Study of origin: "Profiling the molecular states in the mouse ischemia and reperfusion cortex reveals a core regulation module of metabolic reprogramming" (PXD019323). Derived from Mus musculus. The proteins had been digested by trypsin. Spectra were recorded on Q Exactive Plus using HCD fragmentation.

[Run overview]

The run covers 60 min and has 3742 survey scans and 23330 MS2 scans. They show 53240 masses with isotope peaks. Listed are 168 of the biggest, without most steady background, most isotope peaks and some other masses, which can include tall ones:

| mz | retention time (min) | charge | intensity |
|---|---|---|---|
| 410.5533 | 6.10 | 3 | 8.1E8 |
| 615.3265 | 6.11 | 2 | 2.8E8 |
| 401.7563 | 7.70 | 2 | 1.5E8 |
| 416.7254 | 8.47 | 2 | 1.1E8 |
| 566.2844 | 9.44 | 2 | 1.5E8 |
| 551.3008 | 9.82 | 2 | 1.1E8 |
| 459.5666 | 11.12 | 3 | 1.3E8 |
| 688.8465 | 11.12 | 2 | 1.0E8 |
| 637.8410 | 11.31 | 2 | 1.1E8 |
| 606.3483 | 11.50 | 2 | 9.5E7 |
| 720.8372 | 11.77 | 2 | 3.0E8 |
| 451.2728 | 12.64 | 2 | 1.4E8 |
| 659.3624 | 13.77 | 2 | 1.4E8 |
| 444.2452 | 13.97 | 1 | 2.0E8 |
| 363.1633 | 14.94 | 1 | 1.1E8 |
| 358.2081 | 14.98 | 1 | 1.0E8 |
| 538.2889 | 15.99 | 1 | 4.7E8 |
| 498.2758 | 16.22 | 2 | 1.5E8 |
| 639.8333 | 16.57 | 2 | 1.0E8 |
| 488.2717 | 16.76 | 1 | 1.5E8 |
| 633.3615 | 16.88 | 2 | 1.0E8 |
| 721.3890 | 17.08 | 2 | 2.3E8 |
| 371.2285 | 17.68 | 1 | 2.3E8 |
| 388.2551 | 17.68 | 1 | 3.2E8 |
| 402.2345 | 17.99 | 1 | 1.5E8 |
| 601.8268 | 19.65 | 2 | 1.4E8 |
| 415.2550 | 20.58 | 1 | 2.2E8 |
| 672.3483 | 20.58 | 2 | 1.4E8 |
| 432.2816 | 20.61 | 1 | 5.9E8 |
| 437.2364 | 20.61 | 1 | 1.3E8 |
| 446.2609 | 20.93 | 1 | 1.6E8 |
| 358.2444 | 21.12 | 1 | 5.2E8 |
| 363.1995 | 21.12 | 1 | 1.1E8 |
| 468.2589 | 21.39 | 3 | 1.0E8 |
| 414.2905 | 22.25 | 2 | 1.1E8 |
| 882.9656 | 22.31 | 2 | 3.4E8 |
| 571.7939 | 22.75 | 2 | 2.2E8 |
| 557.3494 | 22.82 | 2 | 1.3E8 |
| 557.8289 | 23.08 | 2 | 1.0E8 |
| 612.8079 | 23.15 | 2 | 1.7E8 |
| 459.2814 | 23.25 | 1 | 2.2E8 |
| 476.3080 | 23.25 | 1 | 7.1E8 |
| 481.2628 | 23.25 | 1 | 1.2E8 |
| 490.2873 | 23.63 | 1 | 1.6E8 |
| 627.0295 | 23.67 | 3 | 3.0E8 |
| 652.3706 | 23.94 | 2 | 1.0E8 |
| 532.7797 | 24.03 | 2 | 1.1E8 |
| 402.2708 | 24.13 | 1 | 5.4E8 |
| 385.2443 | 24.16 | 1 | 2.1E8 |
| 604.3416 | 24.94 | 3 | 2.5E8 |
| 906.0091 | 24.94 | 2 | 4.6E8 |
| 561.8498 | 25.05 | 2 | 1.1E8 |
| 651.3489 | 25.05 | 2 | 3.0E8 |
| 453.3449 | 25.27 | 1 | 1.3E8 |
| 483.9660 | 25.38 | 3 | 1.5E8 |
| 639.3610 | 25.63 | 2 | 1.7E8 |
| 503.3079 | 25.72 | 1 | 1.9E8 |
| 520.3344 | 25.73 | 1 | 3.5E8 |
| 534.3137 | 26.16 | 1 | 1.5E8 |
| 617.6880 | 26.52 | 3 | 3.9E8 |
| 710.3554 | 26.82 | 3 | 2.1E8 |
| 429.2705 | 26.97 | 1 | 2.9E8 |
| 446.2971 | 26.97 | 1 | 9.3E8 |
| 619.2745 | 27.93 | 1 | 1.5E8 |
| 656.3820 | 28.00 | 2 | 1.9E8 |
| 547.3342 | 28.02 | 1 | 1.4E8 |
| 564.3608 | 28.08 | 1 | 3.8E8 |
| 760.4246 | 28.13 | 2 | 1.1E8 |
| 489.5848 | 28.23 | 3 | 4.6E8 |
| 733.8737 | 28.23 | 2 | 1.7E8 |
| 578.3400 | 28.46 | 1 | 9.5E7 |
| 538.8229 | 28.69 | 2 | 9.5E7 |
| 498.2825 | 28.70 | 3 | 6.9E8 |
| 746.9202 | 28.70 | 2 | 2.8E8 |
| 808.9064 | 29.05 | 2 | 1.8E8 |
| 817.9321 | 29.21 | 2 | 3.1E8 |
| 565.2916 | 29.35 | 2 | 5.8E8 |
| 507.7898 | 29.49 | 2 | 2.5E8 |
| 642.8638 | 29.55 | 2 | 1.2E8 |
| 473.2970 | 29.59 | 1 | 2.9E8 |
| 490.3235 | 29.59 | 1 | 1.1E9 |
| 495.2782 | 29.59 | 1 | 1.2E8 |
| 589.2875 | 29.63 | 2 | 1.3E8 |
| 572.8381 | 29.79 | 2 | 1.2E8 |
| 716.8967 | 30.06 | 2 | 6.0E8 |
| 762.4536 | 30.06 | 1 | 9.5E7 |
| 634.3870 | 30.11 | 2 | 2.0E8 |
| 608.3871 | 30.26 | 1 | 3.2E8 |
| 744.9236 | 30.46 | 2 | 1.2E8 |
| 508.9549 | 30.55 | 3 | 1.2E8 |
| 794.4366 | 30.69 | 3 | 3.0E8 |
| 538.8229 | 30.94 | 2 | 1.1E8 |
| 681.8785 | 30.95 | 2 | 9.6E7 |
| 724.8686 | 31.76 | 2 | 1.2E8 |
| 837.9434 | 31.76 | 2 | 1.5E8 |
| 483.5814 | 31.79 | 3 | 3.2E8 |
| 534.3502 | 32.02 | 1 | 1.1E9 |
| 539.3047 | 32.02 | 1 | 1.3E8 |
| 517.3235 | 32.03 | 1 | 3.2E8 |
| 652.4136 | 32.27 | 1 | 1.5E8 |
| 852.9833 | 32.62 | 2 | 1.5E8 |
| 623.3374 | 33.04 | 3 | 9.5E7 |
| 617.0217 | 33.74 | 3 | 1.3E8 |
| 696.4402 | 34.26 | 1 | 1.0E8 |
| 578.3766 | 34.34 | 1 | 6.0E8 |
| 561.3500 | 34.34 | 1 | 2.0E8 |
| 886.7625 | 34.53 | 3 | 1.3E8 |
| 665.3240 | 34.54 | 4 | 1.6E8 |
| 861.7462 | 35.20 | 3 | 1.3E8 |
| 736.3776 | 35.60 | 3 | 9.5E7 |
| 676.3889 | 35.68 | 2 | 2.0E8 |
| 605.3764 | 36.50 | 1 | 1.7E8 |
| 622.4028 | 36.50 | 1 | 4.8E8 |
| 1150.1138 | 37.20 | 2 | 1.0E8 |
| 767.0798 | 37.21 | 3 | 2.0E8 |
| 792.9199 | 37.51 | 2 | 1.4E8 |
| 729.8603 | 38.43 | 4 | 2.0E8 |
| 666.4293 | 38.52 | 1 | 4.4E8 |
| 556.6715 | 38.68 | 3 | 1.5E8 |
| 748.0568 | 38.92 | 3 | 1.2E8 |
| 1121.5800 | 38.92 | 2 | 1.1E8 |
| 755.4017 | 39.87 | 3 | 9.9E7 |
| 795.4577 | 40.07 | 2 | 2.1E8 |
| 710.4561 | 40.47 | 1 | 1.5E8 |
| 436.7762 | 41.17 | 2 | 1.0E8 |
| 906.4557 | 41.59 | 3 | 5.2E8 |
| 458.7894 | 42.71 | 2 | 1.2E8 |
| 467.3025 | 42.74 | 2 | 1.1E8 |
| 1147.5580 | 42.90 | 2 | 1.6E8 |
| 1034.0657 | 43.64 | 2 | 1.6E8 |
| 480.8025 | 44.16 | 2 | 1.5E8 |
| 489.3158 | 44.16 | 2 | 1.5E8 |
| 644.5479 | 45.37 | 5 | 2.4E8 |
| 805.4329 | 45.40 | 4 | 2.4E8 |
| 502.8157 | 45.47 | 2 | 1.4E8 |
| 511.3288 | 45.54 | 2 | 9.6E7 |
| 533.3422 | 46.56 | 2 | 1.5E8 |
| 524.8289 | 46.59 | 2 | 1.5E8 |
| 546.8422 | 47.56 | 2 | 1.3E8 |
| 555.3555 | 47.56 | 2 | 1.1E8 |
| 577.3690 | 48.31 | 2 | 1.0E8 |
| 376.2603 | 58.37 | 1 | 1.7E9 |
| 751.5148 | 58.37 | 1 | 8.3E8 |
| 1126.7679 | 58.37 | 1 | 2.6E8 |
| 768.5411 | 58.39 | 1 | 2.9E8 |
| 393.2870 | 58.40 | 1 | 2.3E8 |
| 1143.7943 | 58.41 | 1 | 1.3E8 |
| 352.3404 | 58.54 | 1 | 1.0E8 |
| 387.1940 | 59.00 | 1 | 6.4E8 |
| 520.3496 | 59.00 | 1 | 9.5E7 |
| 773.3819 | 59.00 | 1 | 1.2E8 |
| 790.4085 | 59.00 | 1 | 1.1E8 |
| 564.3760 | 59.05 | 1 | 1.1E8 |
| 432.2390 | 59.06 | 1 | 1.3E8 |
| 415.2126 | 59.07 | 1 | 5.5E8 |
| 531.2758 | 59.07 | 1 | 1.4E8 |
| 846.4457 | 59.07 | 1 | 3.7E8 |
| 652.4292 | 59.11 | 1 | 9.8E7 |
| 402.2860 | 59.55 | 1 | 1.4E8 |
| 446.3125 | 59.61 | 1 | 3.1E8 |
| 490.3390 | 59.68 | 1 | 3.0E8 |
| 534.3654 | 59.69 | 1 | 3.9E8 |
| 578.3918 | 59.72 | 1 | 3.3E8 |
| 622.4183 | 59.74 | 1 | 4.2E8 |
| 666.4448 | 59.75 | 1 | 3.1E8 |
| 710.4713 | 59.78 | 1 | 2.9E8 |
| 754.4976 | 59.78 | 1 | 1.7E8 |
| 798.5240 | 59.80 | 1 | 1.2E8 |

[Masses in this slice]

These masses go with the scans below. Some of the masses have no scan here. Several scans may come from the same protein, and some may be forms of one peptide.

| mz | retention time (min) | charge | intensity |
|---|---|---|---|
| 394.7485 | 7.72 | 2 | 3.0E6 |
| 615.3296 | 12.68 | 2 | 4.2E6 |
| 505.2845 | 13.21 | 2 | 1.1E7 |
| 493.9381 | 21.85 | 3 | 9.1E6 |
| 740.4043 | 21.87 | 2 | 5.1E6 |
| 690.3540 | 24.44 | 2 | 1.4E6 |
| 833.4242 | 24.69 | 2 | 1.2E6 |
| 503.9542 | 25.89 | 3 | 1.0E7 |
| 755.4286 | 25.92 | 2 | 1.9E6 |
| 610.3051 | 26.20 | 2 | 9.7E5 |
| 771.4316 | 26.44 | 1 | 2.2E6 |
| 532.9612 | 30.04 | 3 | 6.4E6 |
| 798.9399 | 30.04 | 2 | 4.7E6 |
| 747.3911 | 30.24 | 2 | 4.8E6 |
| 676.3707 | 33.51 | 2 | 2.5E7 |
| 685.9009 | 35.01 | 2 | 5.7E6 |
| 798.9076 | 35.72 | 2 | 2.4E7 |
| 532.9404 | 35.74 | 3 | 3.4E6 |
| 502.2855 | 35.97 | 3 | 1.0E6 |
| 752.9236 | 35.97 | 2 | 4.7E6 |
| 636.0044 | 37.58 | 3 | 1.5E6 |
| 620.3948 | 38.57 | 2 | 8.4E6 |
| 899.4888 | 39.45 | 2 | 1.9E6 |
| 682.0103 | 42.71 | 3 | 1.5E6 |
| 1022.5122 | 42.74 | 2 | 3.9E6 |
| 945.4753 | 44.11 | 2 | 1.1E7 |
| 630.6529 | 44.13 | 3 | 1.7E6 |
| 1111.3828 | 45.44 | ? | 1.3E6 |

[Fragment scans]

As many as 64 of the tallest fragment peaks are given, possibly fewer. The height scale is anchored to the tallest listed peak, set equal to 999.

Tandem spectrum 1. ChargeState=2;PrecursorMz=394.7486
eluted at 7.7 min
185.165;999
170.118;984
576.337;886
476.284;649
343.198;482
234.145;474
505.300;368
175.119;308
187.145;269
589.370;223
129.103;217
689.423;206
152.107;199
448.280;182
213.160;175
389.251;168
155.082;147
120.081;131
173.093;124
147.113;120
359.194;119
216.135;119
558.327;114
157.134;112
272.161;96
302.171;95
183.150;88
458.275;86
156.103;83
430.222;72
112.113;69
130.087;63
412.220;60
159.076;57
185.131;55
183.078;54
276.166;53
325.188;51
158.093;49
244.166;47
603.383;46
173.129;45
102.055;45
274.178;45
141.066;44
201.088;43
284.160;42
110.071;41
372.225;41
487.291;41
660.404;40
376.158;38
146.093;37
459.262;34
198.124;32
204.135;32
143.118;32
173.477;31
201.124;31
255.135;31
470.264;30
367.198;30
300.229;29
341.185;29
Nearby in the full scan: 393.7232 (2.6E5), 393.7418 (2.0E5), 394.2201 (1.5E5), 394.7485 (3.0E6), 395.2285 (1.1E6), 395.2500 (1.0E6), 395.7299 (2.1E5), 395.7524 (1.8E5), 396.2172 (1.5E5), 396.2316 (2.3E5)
First choice: VLAGK[hydroxyisobutyryl]SK
Confidence: 90%
Protein: Guanine nucleotide-binding protein G(s) subunit alpha isoforms XLas (Gnas, Q6R0H7) (or a close relative)
Fragment annotation: 129.103 (y1-H2O) | 130.087 (y1-NH3) | 147.113 (y1) | 185.165 (a2) | 213.160 (b2) | 216.135 (y2-H2O) | 234.145 (y2) | 341.185 (internal GK[hydroxyisobutyryl]S-H2O) | 343.198 (internal AGK[hydroxyisobutyryl]) | 359.194 (internal GK[hydroxyisobutyryl]S) | 448.280 (y3) | 487.291 (y4-H2O) | 505.300 (y4) | 558.327 (y5-H2O) | 576.337 (y5) | 689.423 (y6)

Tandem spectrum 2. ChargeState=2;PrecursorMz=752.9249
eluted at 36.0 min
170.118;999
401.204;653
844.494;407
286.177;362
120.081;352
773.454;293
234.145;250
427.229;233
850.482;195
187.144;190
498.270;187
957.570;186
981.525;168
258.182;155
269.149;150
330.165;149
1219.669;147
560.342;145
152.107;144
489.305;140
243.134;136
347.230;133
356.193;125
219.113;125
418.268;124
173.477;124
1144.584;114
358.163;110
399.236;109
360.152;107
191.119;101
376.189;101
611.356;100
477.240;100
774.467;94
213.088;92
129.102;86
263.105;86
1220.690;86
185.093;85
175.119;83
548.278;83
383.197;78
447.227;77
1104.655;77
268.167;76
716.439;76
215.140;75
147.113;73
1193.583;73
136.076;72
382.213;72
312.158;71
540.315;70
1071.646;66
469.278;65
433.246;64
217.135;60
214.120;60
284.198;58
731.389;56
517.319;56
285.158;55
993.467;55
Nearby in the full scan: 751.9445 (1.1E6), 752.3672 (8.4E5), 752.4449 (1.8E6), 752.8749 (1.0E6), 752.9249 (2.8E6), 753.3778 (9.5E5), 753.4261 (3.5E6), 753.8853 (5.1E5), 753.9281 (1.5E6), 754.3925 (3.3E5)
First choice: AK[hydroxyisobutyryl]DFLAGGVAAAISK
Confidence: 90%
Protein: ADP/ATP translocase 2 (Slc25a5, P51881)
Fragment annotation: 120.081 (imm(F)) | 129.102 (y1-H2O) | 147.113 (y1) | 214.120 (internal GGV) | 234.145 (y2) | 258.182 (a2) | 263.105 (internal DF) | 268.167 (b2-H2O) | 269.149 (b2-NH3) | 285.158 (internal AGGV) | 286.177 (b2) | 330.165 (internal K[hydroxyisobutyryl]D) | 347.230 (y3) | 376.189 (internal DFL) | 383.197 (b3-H2O) | 401.204 (b3) | 418.268 (y4) | 447.227 (internal DFLA) | 477.240 (internal K[hydroxyisobutyryl]DF) | 489.305 (y5) | 548.278 (b4) | 560.342 (y6) | 716.439 (y8) | 773.454 (y9) | 844.494 (y10) | 957.570 (y11) | 1104.655 (y12) | 1219.669 (y13)

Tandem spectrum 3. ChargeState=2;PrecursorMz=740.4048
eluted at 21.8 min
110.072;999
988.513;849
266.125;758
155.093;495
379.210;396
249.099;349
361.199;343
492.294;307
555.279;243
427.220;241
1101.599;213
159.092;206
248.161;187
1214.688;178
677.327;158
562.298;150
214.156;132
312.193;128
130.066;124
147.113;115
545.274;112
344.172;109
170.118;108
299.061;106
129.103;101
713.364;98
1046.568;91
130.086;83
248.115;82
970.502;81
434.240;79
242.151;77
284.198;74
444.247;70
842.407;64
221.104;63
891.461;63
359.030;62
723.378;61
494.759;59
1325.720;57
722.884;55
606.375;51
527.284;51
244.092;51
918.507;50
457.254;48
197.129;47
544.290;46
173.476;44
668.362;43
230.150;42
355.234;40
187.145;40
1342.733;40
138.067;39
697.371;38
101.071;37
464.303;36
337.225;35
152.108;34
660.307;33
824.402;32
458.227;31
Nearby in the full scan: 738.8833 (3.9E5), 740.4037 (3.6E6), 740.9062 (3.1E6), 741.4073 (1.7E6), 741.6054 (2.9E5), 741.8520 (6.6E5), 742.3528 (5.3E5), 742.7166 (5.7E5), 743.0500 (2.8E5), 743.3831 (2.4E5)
First choice: HQILPK[hydroxyisobutyryl]DQWTK
Confidence: 90%
Protein: Cytochrome b-c1 complex subunit 7 (Uqcrb, Q9D855)
Fragment annotation: 101.071 (imm(Q)) | 110.072 (imm(H)) | 129.103 (y1-H2O) | 130.086 (y1-NH3) | 147.113 (y1) | 159.092 (imm(W)) | 214.156 (internal QI-CO) | 230.150 (y2-H2O) | 242.151 (internal QI) | 244.092 (internal DQ) | 248.115 (b2-H2O) | 248.161 (y2) | 249.099 (b2-NH3) | 266.125 (b2) | 284.198 (internal PK[hydroxyisobutyryl]-CO) | 312.193 (internal PK[hydroxyisobutyryl]) | 355.234 (internal QIL) | 361.199 (b3-H2O) | 379.210 (b3) | 427.220 (internal PK[hydroxyisobutyryl]D) | 434.240 (y3) | 458.227 (internal K[hydroxyisobutyryl]DQ) | 464.303 (a4) | 492.294 (b4) | 494.759 (y7^2) | 544.290 (y4-H2O) | 545.274 (y4-NH3) | 555.279 (internal PK[hydroxyisobutyryl]DQ) | 562.298 (y4) | 660.307 (y5-NH3) | 677.327 (y5) | 842.407 (internal PK[hydroxyisobutyryl]DQWT) | 891.461 (y6) | 918.507 (b7) | 970.502 (y7-H2O) | 988.513 (y7) | 1046.568 (b8) | 1101.599 (y8) | 1214.688 (y9) | 1325.720 (y10-NH3) | 1342.733 (y10)

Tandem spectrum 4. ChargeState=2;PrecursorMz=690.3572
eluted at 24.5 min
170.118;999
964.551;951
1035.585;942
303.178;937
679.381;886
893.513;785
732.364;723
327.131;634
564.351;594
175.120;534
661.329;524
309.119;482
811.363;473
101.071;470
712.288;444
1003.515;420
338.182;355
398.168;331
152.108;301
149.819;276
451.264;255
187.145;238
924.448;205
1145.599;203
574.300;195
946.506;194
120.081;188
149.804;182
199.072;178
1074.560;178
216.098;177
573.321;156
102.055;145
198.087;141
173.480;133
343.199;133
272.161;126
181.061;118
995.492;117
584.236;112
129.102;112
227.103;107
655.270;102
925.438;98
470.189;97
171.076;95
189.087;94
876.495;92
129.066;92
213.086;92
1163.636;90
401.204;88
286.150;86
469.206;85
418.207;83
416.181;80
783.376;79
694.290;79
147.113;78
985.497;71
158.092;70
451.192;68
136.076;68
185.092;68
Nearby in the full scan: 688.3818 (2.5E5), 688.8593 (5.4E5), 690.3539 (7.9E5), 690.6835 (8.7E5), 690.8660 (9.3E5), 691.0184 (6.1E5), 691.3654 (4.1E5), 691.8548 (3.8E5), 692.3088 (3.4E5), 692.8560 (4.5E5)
First choice: ESQAAK[hydroxyisobutyryl]DLLYR
Confidence: 90%
Protein: Sorting nexin-6 (Snx6, Q6P8X1)
Fragment annotation: 101.071 (imm(Q)) | 102.055 (a1) | 136.076 (imm(Y)) | 158.092 (y1-NH3) | 175.120 (y1) | 189.087 (a2) | 198.087 (internal SQ-H2O) | 199.072 (b2-H2O) | 216.098 (internal SQ) | 327.131 (b3-H2O) | 338.182 (y2) | 398.168 (b4-H2O) | 401.204 (internal AK[hydroxyisobutyryl]D) | 416.181 (b4) | 451.264 (y3) | 469.206 (b5-H2O) | 470.189 (b5-NH3) | 564.351 (y4) | 573.321 (y9-H2O^2) | 679.381 (y5) | 876.495 (y6-NH3) | 893.513 (y6) | 964.551 (y7) | 1035.585 (y8) | 1163.636 (y9)

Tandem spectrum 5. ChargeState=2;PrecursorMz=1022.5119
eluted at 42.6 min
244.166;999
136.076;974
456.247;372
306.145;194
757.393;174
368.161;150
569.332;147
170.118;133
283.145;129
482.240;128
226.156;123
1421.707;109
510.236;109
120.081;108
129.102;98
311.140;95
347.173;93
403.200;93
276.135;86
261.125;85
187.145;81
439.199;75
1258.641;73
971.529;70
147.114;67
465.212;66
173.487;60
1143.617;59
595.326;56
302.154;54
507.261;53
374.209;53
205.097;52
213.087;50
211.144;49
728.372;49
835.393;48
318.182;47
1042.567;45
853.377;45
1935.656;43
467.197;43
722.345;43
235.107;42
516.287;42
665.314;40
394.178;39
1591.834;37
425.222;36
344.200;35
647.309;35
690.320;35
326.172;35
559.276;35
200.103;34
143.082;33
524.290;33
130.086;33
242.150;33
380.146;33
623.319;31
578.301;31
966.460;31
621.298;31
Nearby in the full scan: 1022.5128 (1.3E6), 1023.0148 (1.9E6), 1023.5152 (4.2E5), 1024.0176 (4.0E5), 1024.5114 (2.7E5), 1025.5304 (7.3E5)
First choice: AAYFGIYDTAK[hydroxyisobutyryl]GMLPDPK
Confidence: 90%
Protein: ADP/ATP translocase 2 (Slc25a5, P51881)
Fragment annotation: 120.081 (imm(F)) | 129.102 (y1-H2O) | 130.086 (y1-NH3) | 136.076 (imm(Y)) | 143.082 (b2) | 147.114 (y1) | 205.097 (internal FG) | 211.144 (internal LP) | 213.087 (internal PD) | 226.156 (y2-H2O) | 235.107 (internal AY) | 244.166 (y2) | 283.145 (internal YF-CO) | 302.154 (internal GML) | 306.145 (b3) | 311.140 (internal YF) | 318.182 (internal FGI) | 326.172 (internal LPD) | 368.161 (internal YFG) | 380.146 (internal YDT) | 403.200 (internal K[hydroxyisobutyryl]GM) | 439.199 (internal AYFG) | 456.247 (y4) | 482.240 (a5) | 510.236 (b5) | 516.287 (internal K[hydroxyisobutyryl]GML) | 569.332 (y5) | 595.326 (a6) | 623.319 (b6) | 757.393 (y7) | 971.529 (y8) | 1042.567 (y9) | 1143.617 (y10) | 1258.641 (y11) | 1421.707 (y12) | 1591.834 (y14)

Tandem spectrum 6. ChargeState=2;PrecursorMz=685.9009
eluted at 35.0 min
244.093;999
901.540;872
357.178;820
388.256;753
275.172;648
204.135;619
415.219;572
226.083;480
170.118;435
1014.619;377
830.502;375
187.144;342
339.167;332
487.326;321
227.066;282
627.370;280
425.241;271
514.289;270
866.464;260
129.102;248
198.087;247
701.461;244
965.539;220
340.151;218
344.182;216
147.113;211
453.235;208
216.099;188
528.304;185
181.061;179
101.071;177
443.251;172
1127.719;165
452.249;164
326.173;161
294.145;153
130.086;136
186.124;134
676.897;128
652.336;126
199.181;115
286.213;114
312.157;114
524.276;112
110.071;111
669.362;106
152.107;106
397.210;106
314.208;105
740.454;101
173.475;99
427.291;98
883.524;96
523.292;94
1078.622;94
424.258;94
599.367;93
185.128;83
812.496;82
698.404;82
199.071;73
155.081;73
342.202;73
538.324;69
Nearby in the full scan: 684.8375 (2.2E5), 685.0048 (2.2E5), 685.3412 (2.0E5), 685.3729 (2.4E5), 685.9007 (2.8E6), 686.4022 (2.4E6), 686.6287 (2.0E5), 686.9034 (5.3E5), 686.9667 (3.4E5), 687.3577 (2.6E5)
First choice: QDLLAEK[hydroxyisobutyryl]VLAGK
Confidence: 90%
Protein: Guanine nucleotide-binding protein G(s) subunit alpha isoforms XLas (Gnas, Q6R0H7)
Fragment annotation: 101.071 (a1) | 129.102 (y1-H2O) | 130.086 (y1-NH3) | 147.113 (y1) | 185.128 (internal LA) | 186.124 (y2-H2O) | 204.135 (y2) | 216.099 (a2) | 226.083 (b2-H2O) | 227.066 (b2-NH3) | 244.093 (b2) | 275.172 (y3) | 286.213 (internal K[hydroxyisobutyryl]V-CO) | 314.208 (internal K[hydroxyisobutyryl]V) | 326.173 (internal EK[hydroxyisobutyryl]-H2O) | 339.167 (b3-H2O) | 340.151 (b3-NH3) | 342.202 (internal DLL) | 344.182 (internal EK[hydroxyisobutyryl]) | 357.178 (b3) | 388.256 (y4) | 397.210 (internal AEK[hydroxyisobutyryl]-H2O) | 415.219 (internal AEK[hydroxyisobutyryl]) | 425.241 (internal EK[hydroxyisobutyryl]V-H2O) | 427.291 (internal K[hydroxyisobutyryl]VL) | 443.251 (internal EK[hydroxyisobutyryl]V) | 452.249 (b4-H2O) | 453.235 (b4-NH3) | 487.326 (y5) | 514.289 (internal AEK[hydroxyisobutyryl]V) | 523.292 (b5-H2O) | 524.276 (b5-NH3) | 528.304 (internal LAEK[hydroxyisobutyryl]) | 652.336 (b6-H2O) | 676.897 (parent-H2O^2) | 701.461 (y6) | 812.496 (y7-H2O) | 830.502 (y7) | 866.464 (b7-H2O) | 883.524 (y8-H2O) | 901.540 (y8) | 965.539 (b8-H2O) | 1014.619 (y9) | 1078.622 (b9-H2O)

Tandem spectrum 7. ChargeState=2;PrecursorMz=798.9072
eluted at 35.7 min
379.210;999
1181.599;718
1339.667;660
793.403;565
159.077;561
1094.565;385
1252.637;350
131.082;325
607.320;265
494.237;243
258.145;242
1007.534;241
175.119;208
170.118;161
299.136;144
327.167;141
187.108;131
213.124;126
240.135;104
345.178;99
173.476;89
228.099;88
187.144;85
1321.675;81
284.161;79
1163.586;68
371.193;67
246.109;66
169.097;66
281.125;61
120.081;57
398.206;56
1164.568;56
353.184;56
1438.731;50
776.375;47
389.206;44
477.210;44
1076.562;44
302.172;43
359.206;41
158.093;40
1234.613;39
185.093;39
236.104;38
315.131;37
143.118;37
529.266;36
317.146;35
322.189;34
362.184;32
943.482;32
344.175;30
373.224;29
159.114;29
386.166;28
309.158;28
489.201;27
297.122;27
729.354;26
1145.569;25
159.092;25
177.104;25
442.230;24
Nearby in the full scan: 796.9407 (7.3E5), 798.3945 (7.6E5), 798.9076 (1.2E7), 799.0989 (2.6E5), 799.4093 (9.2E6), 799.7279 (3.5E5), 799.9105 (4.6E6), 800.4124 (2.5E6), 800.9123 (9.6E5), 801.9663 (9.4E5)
First choice: SAVSASSK[hydroxyisobutyryl]WLDGFR
Confidence: 90%
Protein: Cytochrome b-c1 complex subunit 7 (Uqcrb, Q9D855)
Fragment annotation: 120.081 (imm(F)) | 131.082 (a2) | 158.093 (y1-NH3) | 159.077 (b2) | 159.092 (imm(W)) | 159.114 (internal VS-CO) | 169.097 (internal VS-H2O) | 175.119 (y1) | 187.108 (internal VS) | 228.099 (internal SAS-H2O) | 240.135 (b3-H2O) | 246.109 (internal SAS) | 258.145 (b3) | 284.161 (internal SK[hydroxyisobutyryl]-H2O) | 302.172 (internal SK[hydroxyisobutyryl]) | 322.189 (y2) | 327.167 (b4-H2O) | 345.178 (b4) | 362.184 (y3-NH3) | 371.193 (internal SSK[hydroxyisobutyryl]-H2O) | 379.210 (y3) | 389.206 (internal SSK[hydroxyisobutyryl]) | 398.206 (b5-H2O) | 477.210 (y4-NH3) | 494.237 (y4) | 607.320 (y5) | 776.375 (y6-NH3) | 793.403 (y6) | 1007.534 (y7) | 1076.562 (y8-H2O) | 1094.565 (y8) | 1163.586 (y9-H2O) | 1164.568 (y9-NH3) | 1181.599 (y9) | 1234.613 (y10-H2O) | 1252.637 (y10) | 1339.667 (y11) | 1438.731 (y12)

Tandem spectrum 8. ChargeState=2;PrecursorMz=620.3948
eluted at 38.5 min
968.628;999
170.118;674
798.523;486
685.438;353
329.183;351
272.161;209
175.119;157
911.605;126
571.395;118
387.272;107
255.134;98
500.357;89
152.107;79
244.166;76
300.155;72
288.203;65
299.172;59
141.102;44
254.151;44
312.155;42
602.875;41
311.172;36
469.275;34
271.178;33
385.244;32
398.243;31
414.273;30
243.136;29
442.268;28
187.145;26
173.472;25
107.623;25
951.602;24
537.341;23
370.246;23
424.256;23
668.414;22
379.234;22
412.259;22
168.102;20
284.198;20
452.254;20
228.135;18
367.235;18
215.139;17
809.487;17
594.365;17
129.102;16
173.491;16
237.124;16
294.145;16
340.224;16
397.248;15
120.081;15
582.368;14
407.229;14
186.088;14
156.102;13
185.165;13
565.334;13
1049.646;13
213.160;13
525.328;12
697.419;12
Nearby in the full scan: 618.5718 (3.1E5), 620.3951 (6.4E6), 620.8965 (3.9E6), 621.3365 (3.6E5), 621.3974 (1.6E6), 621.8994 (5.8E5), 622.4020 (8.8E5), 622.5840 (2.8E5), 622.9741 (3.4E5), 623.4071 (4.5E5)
First choice: GK[hydroxyisobutyryl]GLLNAIVIR
Confidence: 90%
Protein: Ornithine aminotransferase, mitochondrial (Oat, P29758)
Fragment annotation: 175.119 (y1) | 185.165 (internal IV-CO) | 186.088 (internal NA) | 213.160 (internal IV) | 228.135 (internal LN) | 244.166 (a2) | 254.151 (b2-H2O) | 255.134 (b2-NH3) | 271.178 (y2-NH3) | 272.161 (b2) | 284.198 (internal GLL) | 288.203 (y2) | 299.172 (internal LNA) | 311.172 (b3-H2O) | 312.155 (b3-NH3) | 329.183 (b3) | 370.246 (y3-NH3) | 385.244 (internal K[hydroxyisobutyryl]GL) | 387.272 (y3) | 398.243 (internal GLLN) | 412.259 (internal LLNA) | 414.273 (a4) | 424.256 (b4-H2O) | 442.268 (b4) | 500.357 (y4) | 537.341 (b5-H2O) | 571.395 (y5) | 668.414 (y6-NH3) | 685.438 (y6) | 798.523 (y7) | 911.605 (y8) | 951.602 (y9-NH3) | 968.628 (y9)

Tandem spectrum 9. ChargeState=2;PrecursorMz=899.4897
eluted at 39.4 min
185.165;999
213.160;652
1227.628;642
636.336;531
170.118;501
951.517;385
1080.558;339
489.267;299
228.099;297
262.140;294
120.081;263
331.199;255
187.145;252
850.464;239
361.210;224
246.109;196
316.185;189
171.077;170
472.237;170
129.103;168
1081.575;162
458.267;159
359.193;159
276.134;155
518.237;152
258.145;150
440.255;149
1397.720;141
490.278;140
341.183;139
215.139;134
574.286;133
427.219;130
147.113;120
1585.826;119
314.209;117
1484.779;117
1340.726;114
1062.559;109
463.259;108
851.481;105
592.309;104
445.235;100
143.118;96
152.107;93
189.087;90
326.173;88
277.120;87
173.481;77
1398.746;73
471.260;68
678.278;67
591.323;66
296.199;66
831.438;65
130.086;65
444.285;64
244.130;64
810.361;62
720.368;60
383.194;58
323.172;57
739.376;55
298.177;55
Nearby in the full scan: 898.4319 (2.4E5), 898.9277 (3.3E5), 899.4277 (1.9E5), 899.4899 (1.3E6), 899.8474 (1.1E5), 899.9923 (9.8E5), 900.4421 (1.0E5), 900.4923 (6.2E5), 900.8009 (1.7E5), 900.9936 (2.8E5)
First choice: VLTSGIFETK[hydroxyisobutyryl]FQVDK
Confidence: 90%
Protein: Guanine nucleotide-binding protein G(s) subunit alpha isoforms XLas (Gnas, Q6R0H7)
Fragment annotation: 120.081 (imm(F)) | 129.103 (y1-H2O) | 130.086 (y1-NH3) | 147.113 (y1) | 171.077 (internal TS-H2O) | 185.165 (a2) | 187.145 (internal LT-CO) | 189.087 (internal TS) | 213.160 (b2) | 215.139 (internal LT) | 228.099 (internal TSG-H2O) | 244.130 (y2-H2O) | 246.109 (internal TSG) | 258.145 (internal SGI) | 262.140 (y2) | 276.134 (internal FQ) | 277.120 (internal FE) | 296.199 (b3-H2O) | 298.177 (internal TK[hydroxyisobutyryl]-H2O) | 314.209 (b3) | 316.185 (internal TK[hydroxyisobutyryl]) | 359.193 (internal LTSG) | 361.210 (y3) | 440.255 (b5-H2O) | 458.267 (b5) | 463.259 (internal TK[hydroxyisobutyryl]F) | 471.260 (y4-H2O) | 472.237 (y4-NH3) | 489.267 (y4) | 636.336 (y5) | 850.464 (y6) | 951.517 (y7) | 1062.559 (y8-H2O) | 1080.558 (y8) | 1227.628 (y9) | 1340.726 (y10) | 1397.720 (y11) | 1484.779 (y12) | 1585.826 (y13)

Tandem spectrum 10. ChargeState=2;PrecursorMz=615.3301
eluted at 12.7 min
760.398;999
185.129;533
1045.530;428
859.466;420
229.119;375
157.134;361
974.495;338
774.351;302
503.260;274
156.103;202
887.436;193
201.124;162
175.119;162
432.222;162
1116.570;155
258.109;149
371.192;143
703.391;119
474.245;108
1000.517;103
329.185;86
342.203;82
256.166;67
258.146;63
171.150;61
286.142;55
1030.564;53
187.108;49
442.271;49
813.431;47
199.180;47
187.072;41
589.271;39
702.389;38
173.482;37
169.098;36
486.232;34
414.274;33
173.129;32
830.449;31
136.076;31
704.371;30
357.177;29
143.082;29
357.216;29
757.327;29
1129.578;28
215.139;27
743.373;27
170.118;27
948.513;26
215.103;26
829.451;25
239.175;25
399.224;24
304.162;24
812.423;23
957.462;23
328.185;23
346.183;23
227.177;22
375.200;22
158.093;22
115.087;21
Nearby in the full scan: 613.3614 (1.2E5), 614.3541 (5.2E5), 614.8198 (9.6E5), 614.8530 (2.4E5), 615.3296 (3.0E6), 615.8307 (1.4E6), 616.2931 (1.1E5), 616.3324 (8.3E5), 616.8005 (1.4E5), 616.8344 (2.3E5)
First choice: LAADVGK[Lactyl]AGAER
Confidence: 90%
Protein: ADP/ATP translocase 2 (Slc25a5, P51881)
Fragment annotation: 115.087 (internal AA-CO) | 143.082 (internal AA) | 157.134 (a2) | 158.093 (y1-NH3) | 175.119 (y1) | 185.129 (b2) | 187.072 (internal AD) | 187.108 (internal DV-CO) | 215.103 (internal DV) | 256.166 (b3) | 258.109 (internal AAD) | 258.146 (internal GK[Lactyl]) | 286.142 (internal ADV) | 304.162 (y2) | 329.185 (internal GK[Lactyl]A) | 357.177 (internal AADV) | 357.216 (internal VGK[Lactyl]) | 371.192 (b4) | 375.200 (y3) | 432.222 (y4) | 486.232 (y5-NH3) | 503.260 (y5) | 743.373 (y7-NH3) | 760.398 (y7) | 859.466 (y8) | 957.462 (y9-NH3) | 974.495 (y9) | 1045.530 (y10) | 1116.570 (y11)

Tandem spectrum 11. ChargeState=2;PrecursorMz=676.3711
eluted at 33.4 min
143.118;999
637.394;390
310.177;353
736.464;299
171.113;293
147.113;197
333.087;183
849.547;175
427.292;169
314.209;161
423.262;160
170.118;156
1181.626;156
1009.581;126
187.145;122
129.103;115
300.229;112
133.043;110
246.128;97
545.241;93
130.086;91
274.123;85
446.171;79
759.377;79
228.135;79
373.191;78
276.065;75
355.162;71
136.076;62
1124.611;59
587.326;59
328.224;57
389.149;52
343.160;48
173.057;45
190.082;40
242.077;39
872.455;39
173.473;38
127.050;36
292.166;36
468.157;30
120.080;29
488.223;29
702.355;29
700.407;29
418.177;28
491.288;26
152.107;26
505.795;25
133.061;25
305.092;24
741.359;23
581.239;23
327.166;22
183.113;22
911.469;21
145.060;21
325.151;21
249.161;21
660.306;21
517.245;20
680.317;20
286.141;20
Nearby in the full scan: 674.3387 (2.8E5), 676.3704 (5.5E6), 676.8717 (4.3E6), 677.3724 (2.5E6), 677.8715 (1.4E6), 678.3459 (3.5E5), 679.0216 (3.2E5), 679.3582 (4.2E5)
First choice: GLGDC[Carbamidomethyl]LVK[hydroxyisobutyryl]IYK
Confidence: 90%
Protein: ADP/ATP translocase 2 (Slc25a5, P51881)
Fragment annotation: 129.103 (y1-H2O) | 130.086 (y1-NH3) | 133.043 (imm(C(cam))) | 136.076 (imm(Y)) | 143.118 (a2) | 145.060 (internal GD-CO) | 147.113 (y1) | 171.113 (b2) | 173.057 (internal GD) | 228.135 (b3) | 246.128 (internal C[Carbamidomethyl]L-CO) | 274.123 (internal C[Carbamidomethyl]L) | 276.065 (internal DC[Carbamidomethyl]) | 286.141 (internal LGD) | 292.166 (y2-H2O) | 300.229 (internal K[hydroxyisobutyryl]I-CO) | 310.177 (y2) | 314.209 (internal VK[hydroxyisobutyryl]) | 325.151 (b4-H2O) | 328.224 (internal K[hydroxyisobutyryl]I) | 333.087 (internal GDC[Carbamidomethyl]) | 343.160 (b4) | 373.191 (internal C[Carbamidomethyl]LV) | 389.149 (internal DC[Carbamidomethyl]L) | 423.262 (y3) | 427.292 (internal LVK[hydroxyisobutyryl]) | 446.171 (internal LGDC[Carbamidomethyl]) | 491.288 (internal K[hydroxyisobutyryl]IY) | 587.326 (internal C[Carbamidomethyl]LVK[hydroxyisobutyryl]) | 637.394 (y4) | 736.464 (y5) | 849.547 (y6) | 911.469 (b8-H2O) | 1009.581 (y7) | 1124.611 (y8) | 1181.626 (y9)

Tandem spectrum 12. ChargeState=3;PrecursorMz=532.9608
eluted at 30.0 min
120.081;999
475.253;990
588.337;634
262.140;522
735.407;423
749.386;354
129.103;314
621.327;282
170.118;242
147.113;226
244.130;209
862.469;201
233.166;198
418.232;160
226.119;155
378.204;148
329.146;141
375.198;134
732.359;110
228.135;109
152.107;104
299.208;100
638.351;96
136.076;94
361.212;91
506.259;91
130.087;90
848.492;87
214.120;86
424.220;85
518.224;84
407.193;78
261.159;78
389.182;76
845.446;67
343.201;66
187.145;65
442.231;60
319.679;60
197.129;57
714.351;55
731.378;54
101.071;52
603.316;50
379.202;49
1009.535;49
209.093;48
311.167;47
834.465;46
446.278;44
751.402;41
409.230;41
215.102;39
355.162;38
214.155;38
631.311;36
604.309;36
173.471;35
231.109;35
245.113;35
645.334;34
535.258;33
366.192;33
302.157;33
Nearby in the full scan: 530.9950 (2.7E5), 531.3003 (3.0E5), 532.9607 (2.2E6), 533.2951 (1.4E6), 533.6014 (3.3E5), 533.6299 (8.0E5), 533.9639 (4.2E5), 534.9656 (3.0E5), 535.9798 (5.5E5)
First choice: DKYK[hydroxyisobutyryl]QIFLGGVDK
Confidence: 90%
Protein: ADP/ATP translocase 2 (Slc25a5, P51881)
Fragment annotation: 101.071 (imm(Q)) | 120.081 (imm(F)) | 129.103 (y1-H2O) | 130.087 (y1-NH3) | 136.076 (imm(Y)) | 147.113 (y1) | 214.120 (internal GGV) | 215.102 (internal VD) | 226.119 (b2-H2O) | 228.135 (internal LGG) | 233.166 (internal IF-CO) | 244.130 (b2) | 245.113 (y2-NH3) | 261.159 (internal IF) | 262.140 (y2) | 311.167 (b4^2) | 329.146 (internal GGVD) | 343.201 (y3-H2O) | 361.212 (y3) | 366.192 (b5-H2O^2) | 375.198 (b5^2) | 378.204 (internal YK[hydroxyisobutyryl]) | 379.202 (a3) | 389.182 (b3-H2O) | 407.193 (b3) | 418.232 (y4) | 475.253 (y5) | 506.259 (internal YK[hydroxyisobutyryl]Q) | 588.337 (y6) | 603.316 (b4-H2O) | 621.327 (b4) | 731.378 (b5-H2O) | 732.359 (b5-NH3) | 735.407 (y7) | 749.386 (b5) | 845.446 (b6-NH3) | 848.492 (y8) | 862.469 (b6) | 1009.535 (b7)

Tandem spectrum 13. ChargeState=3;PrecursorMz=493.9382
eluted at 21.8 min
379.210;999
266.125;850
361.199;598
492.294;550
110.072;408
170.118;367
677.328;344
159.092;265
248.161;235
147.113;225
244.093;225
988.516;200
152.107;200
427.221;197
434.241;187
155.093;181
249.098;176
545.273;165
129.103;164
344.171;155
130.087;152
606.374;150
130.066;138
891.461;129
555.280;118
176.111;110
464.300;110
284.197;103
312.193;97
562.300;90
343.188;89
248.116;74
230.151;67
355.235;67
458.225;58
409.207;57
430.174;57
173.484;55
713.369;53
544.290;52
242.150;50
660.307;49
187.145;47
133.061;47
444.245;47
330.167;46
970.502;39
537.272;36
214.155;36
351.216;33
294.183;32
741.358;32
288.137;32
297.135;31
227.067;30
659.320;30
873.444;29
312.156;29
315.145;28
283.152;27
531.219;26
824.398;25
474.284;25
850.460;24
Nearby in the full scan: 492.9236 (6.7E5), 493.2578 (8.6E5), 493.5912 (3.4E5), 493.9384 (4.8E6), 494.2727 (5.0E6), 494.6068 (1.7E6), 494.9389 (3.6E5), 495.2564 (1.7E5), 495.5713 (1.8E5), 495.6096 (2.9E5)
The same neutral mass as scan 3, in a different charge state and at about the same time. Recurring here: that scan's b4, y1, y2, y3, y4, y5, y6 and y7.
First choice: HQILPK[hydroxyisobutyryl]DQWTK
Confidence: 90%
Protein: Cytochrome b-c1 complex subunit 7 (Uqcrb, Q9D855)
Fragment annotation: 110.072 (imm(H)) | 129.103 (y1-H2O) | 130.087 (y1-NH3) | 147.113 (y1) | 159.092 (imm(W)) | 214.155 (internal QI-CO) | 230.151 (y2-H2O) | 242.150 (internal QI) | 244.093 (internal DQ) | 248.116 (b2-H2O) | 248.161 (y2) | 249.098 (b2-NH3) | 266.125 (b2) | 284.197 (internal PK[hydroxyisobutyryl]-CO) | 288.137 (internal WT) | 312.193 (internal PK[hydroxyisobutyryl]) | 315.145 (internal QW) | 330.167 (internal K[hydroxyisobutyryl]D) | 351.216 (a3) | 355.235 (internal QIL) | 361.199 (b3-H2O) | 379.210 (b3) | 427.221 (internal PK[hydroxyisobutyryl]D) | 430.174 (internal DQW) | 434.241 (y3) | 458.225 (internal K[hydroxyisobutyryl]DQ) | 464.300 (a4) | 474.284 (b4-H2O) | 492.294 (b4) | 531.219 (internal DQWT) | 544.290 (y4-H2O) | 545.273 (y4-NH3) | 555.280 (internal PK[hydroxyisobutyryl]DQ) | 562.300 (y4) | 659.320 (y5-H2O) | 660.307 (y5-NH3) | 677.328 (y5) | 741.358 (internal PK[hydroxyisobutyryl]DQW) | 873.444 (y6-H2O) | 891.461 (y6) | 970.502 (y7-H2O) | 988.516 (y7)

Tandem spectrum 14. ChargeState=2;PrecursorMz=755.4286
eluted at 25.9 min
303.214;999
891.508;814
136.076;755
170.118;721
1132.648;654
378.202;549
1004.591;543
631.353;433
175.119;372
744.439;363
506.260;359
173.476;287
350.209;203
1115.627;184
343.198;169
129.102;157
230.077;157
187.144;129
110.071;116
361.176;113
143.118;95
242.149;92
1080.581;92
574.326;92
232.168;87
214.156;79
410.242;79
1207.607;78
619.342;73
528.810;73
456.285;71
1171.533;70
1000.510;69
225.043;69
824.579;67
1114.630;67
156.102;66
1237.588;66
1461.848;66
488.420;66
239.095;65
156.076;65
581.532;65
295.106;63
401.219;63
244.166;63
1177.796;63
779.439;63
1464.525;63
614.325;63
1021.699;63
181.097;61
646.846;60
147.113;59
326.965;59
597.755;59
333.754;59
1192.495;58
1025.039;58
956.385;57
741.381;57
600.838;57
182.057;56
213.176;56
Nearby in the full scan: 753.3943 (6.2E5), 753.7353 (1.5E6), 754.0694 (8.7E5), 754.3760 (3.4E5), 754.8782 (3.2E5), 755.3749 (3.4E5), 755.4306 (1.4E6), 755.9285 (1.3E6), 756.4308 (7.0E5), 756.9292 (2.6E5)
First choice: YK[hydroxyisobutyryl]QIFLGGVDKR
Confidence: 90%
Protein: ADP/ATP translocase 2 (Slc25a5, P51881)
Fragment annotation: 136.076 (imm(Y)) | 175.119 (y1) | 214.156 (internal QI-CO) | 242.149 (internal QI) | 303.214 (y2) | 343.198 (internal K[hydroxyisobutyryl]Q) | 350.209 (a2) | 361.176 (b2-NH3) | 378.202 (b2) | 401.219 (y3-NH3) | 456.285 (internal K[hydroxyisobutyryl]QI) | 506.260 (b3) | 574.326 (y5) | 614.325 (y6-NH3) | 619.342 (b4) | 631.353 (y6) | 744.439 (y7) | 891.508 (y8) | 1004.591 (y9) | 1114.630 (y10-H2O) | 1115.627 (y10-NH3) | 1132.648 (y10)

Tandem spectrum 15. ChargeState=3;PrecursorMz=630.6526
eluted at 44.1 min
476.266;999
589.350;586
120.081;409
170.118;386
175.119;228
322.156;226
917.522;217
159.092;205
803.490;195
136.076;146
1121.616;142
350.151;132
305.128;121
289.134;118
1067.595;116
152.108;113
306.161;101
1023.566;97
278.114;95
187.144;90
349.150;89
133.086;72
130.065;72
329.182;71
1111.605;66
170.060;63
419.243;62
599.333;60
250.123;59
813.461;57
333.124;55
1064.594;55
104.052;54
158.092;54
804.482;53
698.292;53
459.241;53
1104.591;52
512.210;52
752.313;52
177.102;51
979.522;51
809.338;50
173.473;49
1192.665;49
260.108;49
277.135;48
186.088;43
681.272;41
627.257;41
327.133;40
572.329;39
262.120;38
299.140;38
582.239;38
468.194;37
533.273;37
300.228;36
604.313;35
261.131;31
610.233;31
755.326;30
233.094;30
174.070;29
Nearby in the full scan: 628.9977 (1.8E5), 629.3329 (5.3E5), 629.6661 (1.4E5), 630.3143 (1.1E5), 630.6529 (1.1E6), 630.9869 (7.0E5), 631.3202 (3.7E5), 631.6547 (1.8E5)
First choice: WYYNAAGFNK[hydroxyisobutyryl]LGLMR
Confidence: 90%
Protein: Cytochrome b-c1 complex subunit 7 (Uqcrb, Q9D855)
Fragment annotation: 104.052 (imm(M)) | 120.081 (imm(F)) | 136.076 (imm(Y)) | 158.092 (y1-NH3) | 159.092 (imm(W)) | 175.119 (y1) | 186.088 (internal NA) | 262.120 (internal FN) | 278.114 (internal YN) | 289.134 (y2-NH3) | 299.140 (internal YY-CO) | 306.161 (y2) | 322.156 (a2) | 327.133 (internal YY) | 329.182 (internal NK[hydroxyisobutyryl]) | 349.150 (internal YNA) | 350.151 (b2) | 419.243 (y3) | 459.241 (y4-NH3) | 476.266 (y4) | 533.273 (internal GFNK[hydroxyisobutyryl]) | 572.329 (y5-NH3) | 589.350 (y5) | 610.233 (b4-NH3) | 627.257 (b4) | 681.272 (b5-NH3) | 698.292 (b5) | 803.490 (y6) | 917.522 (y7) | 1064.594 (y8) | 1104.591 (y9-NH3) | 1121.616 (y9)

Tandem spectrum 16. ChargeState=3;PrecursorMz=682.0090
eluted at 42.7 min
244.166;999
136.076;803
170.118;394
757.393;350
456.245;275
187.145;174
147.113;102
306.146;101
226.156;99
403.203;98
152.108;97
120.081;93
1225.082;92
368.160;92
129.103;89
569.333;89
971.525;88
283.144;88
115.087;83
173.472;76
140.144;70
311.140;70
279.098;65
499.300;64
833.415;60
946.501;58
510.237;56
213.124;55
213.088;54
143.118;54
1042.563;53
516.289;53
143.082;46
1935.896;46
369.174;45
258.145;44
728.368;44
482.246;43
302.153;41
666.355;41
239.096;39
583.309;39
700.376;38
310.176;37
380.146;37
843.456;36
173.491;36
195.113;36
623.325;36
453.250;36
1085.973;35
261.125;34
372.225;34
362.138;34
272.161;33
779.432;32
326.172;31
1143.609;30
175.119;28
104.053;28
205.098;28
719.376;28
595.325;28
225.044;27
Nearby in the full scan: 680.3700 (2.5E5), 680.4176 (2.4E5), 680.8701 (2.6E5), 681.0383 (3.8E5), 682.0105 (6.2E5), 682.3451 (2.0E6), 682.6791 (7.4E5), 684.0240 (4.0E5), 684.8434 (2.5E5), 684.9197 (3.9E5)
The same neutral mass as scan 5, in a different charge state and at about the same time. Recurring here: that scan's y1, y2, y4, y5, y7, y8, y9 and y10.
First choice: AAYFGIYDTAK[hydroxyisobutyryl]GMLPDPK
Confidence: 90%
Protein: ADP/ATP translocase 2 (Slc25a5, P51881)
Fragment annotation: 104.053 (imm(M)) | 115.087 (a2) | 120.081 (imm(F)) | 129.103 (y1-H2O) | 136.076 (imm(Y)) | 143.082 (b2) | 147.113 (y1) | 205.098 (internal FG) | 213.088 (internal PD) | 226.156 (y2-H2O) | 244.166 (y2) | 272.161 (internal K[hydroxyisobutyryl]G) | 279.098 (internal YD) | 283.144 (internal YF-CO) | 302.153 (internal GML) | 306.146 (b3) | 311.140 (internal YF) | 326.172 (internal LPD) | 362.138 (internal YDT-H2O) | 368.160 (internal YFG) | 380.146 (internal YDT) | 403.203 (internal K[hydroxyisobutyryl]GM) | 456.245 (y4) | 510.237 (b5) | 516.289 (internal K[hydroxyisobutyryl]GML) | 569.333 (y5) | 595.325 (a6) | 623.325 (b6) | 700.376 (y6) | 757.393 (y7) | 971.525 (y8) | 1042.563 (y9) | 1143.609 (y10)

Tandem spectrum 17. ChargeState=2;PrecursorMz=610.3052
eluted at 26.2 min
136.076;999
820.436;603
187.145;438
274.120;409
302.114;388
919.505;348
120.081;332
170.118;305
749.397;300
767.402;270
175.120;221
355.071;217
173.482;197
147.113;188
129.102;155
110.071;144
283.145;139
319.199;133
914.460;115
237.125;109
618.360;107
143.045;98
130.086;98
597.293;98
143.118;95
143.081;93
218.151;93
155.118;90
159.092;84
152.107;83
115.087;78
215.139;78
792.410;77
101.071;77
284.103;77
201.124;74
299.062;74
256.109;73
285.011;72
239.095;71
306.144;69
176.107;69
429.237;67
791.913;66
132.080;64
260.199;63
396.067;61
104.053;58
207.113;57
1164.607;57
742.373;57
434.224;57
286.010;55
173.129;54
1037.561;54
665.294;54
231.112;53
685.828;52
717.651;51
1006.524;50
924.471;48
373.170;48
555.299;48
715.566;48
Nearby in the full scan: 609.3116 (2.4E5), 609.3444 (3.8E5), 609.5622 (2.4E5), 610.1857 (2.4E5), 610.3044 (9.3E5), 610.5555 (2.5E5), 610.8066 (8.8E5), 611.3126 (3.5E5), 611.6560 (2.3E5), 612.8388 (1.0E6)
Compared with scan 16, this peptide measures about 824.41 Da lighter. The peaks in common include scan 16's b2, b3 and y1. Moved by the same mass: that scan's y9 to 218.151 (y2 here), y10 to 319.199 (y3 here).
First choice: AAYFGIYDTAK
Confidence: 99%
Protein: ADP/ATP translocase 2 (Slc25a5, P51881)
Fragment annotation: 115.087 (a2) | 120.081 (imm(F)) | 129.102 (y1-H2O) | 130.086 (y1-NH3) | 136.076 (imm(Y)) | 143.081 (b2) | 147.113 (y1) | 201.124 (y2-NH3) | 218.151 (y2) | 306.144 (b3) | 319.199 (y3) | 434.224 (y4) | 597.293 (y5) | 749.397 (y7-H2O) | 767.402 (y7) | 914.460 (y8)

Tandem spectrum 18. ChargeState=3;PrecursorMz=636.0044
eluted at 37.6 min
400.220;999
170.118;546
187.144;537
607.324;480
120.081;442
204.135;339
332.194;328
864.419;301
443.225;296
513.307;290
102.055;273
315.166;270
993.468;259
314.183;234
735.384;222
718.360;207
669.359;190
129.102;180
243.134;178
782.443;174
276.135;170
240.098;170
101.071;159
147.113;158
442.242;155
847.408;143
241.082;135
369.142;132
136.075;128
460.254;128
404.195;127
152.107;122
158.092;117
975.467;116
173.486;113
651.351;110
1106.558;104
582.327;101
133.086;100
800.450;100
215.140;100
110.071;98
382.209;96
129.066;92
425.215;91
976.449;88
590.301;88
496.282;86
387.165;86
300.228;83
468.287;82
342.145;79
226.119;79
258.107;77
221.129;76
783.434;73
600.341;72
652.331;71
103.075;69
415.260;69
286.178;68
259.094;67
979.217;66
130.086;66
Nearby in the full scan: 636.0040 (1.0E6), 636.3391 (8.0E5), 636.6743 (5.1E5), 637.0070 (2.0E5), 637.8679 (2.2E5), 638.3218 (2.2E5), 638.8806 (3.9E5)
First choice: NAK[hydroxyisobutyryl]ISSLLEEQFQQGK
Confidence: 90%
Protein: Small ribosomal subunit protein eS8 (Rps8, P62242)
Fragment annotation: 101.071 (imm(Q)) | 102.055 (imm(E)) | 120.081 (imm(F)) | 129.102 (y1-H2O) | 130.086 (y1-NH3) | 147.113 (y1) | 158.092 (a2) | 204.135 (y2) | 215.140 (internal LE-CO) | 241.082 (internal EE-H2O) | 243.134 (internal LE) | 259.094 (internal EE) | 276.135 (internal QF) | 286.178 (internal AK[hydroxyisobutyryl]) | 314.183 (y3-H2O) | 315.166 (y3-NH3) | 332.194 (y3) | 382.209 (b3-H2O) | 400.220 (b3) | 404.195 (internal QFQ) | 415.260 (internal K[hydroxyisobutyryl]IS) | 442.242 (y4-H2O) | 443.225 (y4-NH3) | 460.254 (y4) | 496.282 (b4-NH3) | 513.307 (b4) | 582.327 (b5-H2O) | 590.301 (y5-NH3) | 600.341 (b5) | 607.324 (y5) | 669.359 (b6-H2O) | 718.360 (y6-NH3) | 735.384 (y6) | 782.443 (b7-H2O) | 783.434 (b7-NH3) | 800.450 (b7) | 847.408 (y7-NH3) | 864.419 (y7) | 975.467 (y8-H2O) | 976.449 (y8-NH3) | 993.468 (y8) | 1106.558 (y9)

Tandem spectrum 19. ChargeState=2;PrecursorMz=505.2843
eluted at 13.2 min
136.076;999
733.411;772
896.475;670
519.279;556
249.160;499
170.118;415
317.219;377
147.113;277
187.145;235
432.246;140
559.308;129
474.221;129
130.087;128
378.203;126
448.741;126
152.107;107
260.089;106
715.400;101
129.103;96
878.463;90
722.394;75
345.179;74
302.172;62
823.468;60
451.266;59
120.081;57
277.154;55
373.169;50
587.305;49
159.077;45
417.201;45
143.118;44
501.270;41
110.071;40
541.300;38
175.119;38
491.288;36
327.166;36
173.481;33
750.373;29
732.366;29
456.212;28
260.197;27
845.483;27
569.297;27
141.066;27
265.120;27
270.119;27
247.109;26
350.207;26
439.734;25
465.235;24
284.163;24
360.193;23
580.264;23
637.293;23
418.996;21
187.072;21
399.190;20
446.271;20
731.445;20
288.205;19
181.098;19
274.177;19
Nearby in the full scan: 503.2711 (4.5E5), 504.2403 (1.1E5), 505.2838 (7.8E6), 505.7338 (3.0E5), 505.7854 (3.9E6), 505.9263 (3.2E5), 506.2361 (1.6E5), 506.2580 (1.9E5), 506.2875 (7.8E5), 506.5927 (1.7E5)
First choice: IYK[hydroxyisobutyryl]SDGIK
Confidence: 90%
Protein: ADP/ATP translocase 2 (Slc25a5, P51881)
Fragment annotation: 129.103 (y1-H2O) | 130.087 (y1-NH3) | 136.076 (imm(Y)) | 147.113 (y1) | 249.160 (a2) | 260.089 (internal SDG) | 260.197 (y2) | 274.177 (internal K[hydroxyisobutyryl]S-CO) | 277.154 (b2) | 284.163 (internal K[hydroxyisobutyryl]S-H2O) | 302.172 (internal K[hydroxyisobutyryl]S) | 317.219 (y3) | 350.207 (internal YK[hydroxyisobutyryl]-CO) | 378.203 (internal YK[hydroxyisobutyryl]) | 399.190 (internal K[hydroxyisobutyryl]SD-H2O) | 417.201 (internal K[hydroxyisobutyryl]SD) | 432.246 (y4) | 439.734 (y7-H2O^2) | 448.741 (y7^2) | 465.235 (internal YK[hydroxyisobutyryl]S) | 474.221 (internal K[hydroxyisobutyryl]SDG) | 491.288 (b3) | 501.270 (y5-H2O) | 519.279 (y5) | 580.264 (internal YK[hydroxyisobutyryl]SD) | 715.400 (y6-H2O) | 733.411 (y6) | 750.373 (b6) | 878.463 (y7-H2O) | 896.475 (y7)

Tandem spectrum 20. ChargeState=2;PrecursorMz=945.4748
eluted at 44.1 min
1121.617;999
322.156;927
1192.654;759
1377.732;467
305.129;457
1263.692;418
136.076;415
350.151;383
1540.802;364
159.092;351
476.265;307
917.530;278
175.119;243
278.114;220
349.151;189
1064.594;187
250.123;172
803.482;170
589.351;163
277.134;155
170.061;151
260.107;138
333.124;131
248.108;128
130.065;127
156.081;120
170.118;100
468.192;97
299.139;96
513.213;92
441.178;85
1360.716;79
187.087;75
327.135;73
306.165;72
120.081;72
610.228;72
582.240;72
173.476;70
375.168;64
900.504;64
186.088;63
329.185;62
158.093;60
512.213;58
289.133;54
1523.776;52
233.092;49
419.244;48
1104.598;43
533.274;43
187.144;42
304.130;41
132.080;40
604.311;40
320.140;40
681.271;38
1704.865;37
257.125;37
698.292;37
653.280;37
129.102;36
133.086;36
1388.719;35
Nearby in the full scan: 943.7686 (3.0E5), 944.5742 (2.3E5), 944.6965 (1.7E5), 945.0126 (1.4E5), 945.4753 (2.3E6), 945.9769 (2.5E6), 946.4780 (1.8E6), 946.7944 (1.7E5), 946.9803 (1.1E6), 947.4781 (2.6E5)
Same neutral mass as scan 15, in a different charge state and at about the same time. Shared peaks include scan 15's y1, y3, y4, y5, y6, y7, y8 and y9.
First choice: WYYNAAGFNK[hydroxyisobutyryl]LGLMR
Confidence: 90%
Protein: Cytochrome b-c1 complex subunit 7 (Uqcrb, Q9D855)
Fragment annotation: 120.081 (imm(F)) | 136.076 (imm(Y)) | 158.093 (y1-NH3) | 159.092 (imm(W)) | 175.119 (y1) | 186.088 (internal NA) | 257.125 (internal NAA) | 278.114 (internal YN) | 289.133 (y2-NH3) | 299.139 (internal YY-CO) | 322.156 (a2) | 327.135 (internal YY) | 329.185 (internal NK[hydroxyisobutyryl]) | 349.151 (internal YNA) | 350.151 (b2) | 419.244 (y3) | 441.178 (internal YYN) | 476.265 (y4) | 512.213 (internal YYNA) | 513.213 (b3) | 533.274 (internal GFNK[hydroxyisobutyryl]) | 589.351 (y5) | 610.228 (b4-NH3) | 681.271 (b5-NH3) | 698.292 (b5) | 803.482 (y6) | 900.504 (y7-NH3) | 917.530 (y7) | 1064.594 (y8) | 1104.598 (y9-NH3) | 1121.617 (y9) | 1192.654 (y10) | 1263.692 (y11) | 1360.716 (y12-NH3) | 1377.732 (y12) | 1523.776 (y13-NH3) | 1540.802 (y13)

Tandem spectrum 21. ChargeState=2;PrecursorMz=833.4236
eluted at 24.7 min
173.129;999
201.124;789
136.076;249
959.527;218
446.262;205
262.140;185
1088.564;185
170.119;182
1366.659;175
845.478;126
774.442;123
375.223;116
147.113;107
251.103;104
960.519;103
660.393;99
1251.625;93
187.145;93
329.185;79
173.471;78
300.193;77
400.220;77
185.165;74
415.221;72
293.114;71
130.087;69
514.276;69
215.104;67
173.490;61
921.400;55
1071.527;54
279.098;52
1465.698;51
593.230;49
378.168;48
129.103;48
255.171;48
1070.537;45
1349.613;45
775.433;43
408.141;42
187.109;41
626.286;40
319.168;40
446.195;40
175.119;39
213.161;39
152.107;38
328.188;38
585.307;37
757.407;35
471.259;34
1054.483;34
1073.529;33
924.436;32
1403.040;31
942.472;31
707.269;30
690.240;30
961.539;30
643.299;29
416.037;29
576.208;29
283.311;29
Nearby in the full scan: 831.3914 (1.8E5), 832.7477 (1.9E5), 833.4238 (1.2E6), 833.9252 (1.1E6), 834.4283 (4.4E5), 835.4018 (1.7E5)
First choice: SLVDYENANK[hydroxyisobutyryl]ALDK
Confidence: 90%
Protein: Sorting nexin-6 (Snx6, Q6P8X1)
Fragment annotation: 129.103 (y1-H2O) | 130.087 (y1-NH3) | 136.076 (imm(Y)) | 147.113 (y1) | 173.129 (a2) | 185.165 (internal LV-CO) | 187.109 (internal VD-CO) | 201.124 (b2) | 213.161 (internal LV) | 215.104 (internal VD) | 251.103 (internal DY-CO) | 262.140 (y2) | 279.098 (internal DY) | 293.114 (internal YE) | 300.193 (b3) | 328.188 (internal LVD) | 329.185 (internal NK[hydroxyisobutyryl]) | 375.223 (y3) | 378.168 (internal VDY) | 400.220 (internal ANK[hydroxyisobutyryl]) | 408.141 (internal DYE) | 415.221 (b4) | 446.262 (y4) | 471.259 (y8-H2O^2) | 660.393 (y5) | 757.407 (y6-NH3) | 774.442 (y6) | 845.478 (y7) | 959.527 (y8) | 1070.537 (y9-H2O) | 1071.527 (y9-NH3) | 1088.564 (y9) | 1251.625 (y10) | 1349.613 (y11-NH3) | 1366.659 (y11)

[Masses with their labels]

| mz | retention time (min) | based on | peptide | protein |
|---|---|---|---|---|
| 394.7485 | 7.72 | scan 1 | VLAGK[hydroxyisobutyryl]SK | Gnas (or a close relative) |
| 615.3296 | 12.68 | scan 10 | LAADVGK[Lactyl]AGAER | Slc25a5 |
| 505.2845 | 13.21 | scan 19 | IYK[hydroxyisobutyryl]SDGIK | Slc25a5 |
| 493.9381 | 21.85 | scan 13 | HQILPK[hydroxyisobutyryl]DQWTK | Uqcrb |
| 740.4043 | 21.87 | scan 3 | HQILPK[hydroxyisobutyryl]DQWTK | Uqcrb |
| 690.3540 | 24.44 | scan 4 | ESQAAK[hydroxyisobutyryl]DLLYR | Snx6 |
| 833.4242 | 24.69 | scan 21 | SLVDYENANK[hydroxyisobutyryl]ALDK | Snx6 |
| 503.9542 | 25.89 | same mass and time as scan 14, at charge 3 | YK[hydroxyisobutyryl]QIFLGGVDKR | Slc25a5 |
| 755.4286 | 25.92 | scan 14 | YK[hydroxyisobutyryl]QIFLGGVDKR | Slc25a5 |
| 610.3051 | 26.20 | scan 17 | AAYFGIYDTAK | Slc25a5 |
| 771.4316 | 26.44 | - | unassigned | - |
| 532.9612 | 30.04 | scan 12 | DKYK[hydroxyisobutyryl]QIFLGGVDK | Slc25a5 |
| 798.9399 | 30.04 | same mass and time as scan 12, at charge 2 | DKYK[hydroxyisobutyryl]QIFLGGVDK | Slc25a5 |
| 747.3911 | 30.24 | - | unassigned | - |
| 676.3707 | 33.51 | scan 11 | GLGDC[Carbamidomethyl]LVK[hydroxyisobutyryl]IYK | Slc25a5 |
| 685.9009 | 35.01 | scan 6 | QDLLAEK[hydroxyisobutyryl]VLAGK | Gnas |
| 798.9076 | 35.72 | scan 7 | SAVSASSK[hydroxyisobutyryl]WLDGFR | Uqcrb |
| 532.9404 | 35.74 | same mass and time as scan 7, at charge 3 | SAVSASSK[hydroxyisobutyryl]WLDGFR | Uqcrb |
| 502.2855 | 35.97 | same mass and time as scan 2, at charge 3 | AK[hydroxyisobutyryl]DFLAGGVAAAISK | Slc25a5 |
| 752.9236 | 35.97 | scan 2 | AK[hydroxyisobutyryl]DFLAGGVAAAISK | Slc25a5 |
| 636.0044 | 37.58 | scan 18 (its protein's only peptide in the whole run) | NAK[hydroxyisobutyryl]ISSLLEEQFQQGK | Rps8 (rests on one peptide) |
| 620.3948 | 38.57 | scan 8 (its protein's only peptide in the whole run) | GK[hydroxyisobutyryl]GLLNAIVIR | Oat (rests on one peptide) |
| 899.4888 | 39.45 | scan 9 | VLTSGIFETK[hydroxyisobutyryl]FQVDK | Gnas |
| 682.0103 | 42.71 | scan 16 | AAYFGIYDTAK[hydroxyisobutyryl]GMLPDPK | Slc25a5 |
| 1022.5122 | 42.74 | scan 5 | AAYFGIYDTAK[hydroxyisobutyryl]GMLPDPK | Slc25a5 |
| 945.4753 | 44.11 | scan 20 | WYYNAAGFNK[hydroxyisobutyryl]LGLMR | Uqcrb |
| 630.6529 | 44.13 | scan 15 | WYYNAAGFNK[hydroxyisobutyryl]LGLMR | Uqcrb |
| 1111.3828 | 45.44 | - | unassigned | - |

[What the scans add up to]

- Scans 1, 6 and 9: 3 peptides of Guanine nucleotide-binding protein G(s) subunit alpha isoforms XLas (Gnas, Q6R0H7). These scans cover residues 941-955 and 1033-1046 of its 1133 residues. 1 of the peptides could also come from a close relative.
- Scans 2, 5, 10, 11, 12, 14, 16, 17 and 19: 8 peptides of ADP/ATP translocase 2 (Slc25a5, P51881). These scans cover residues 9-23, 93-106, 141-152, 156-171 and 189-206 of its 298 residues.
- Scans 3, 7, 13, 15 and 20: 3 peptides of Cytochrome b-c1 complex subunit 7 (Uqcrb, Q9D855). These scans cover residues 5-18, 20-34 and 73-83 of its 111 residues.
- Scans 4 and 21: 2 peptides of Sorting nexin-6 (Snx6, Q6P8X1). These scans cover residues 302-312 and 316-329 of its 406 residues.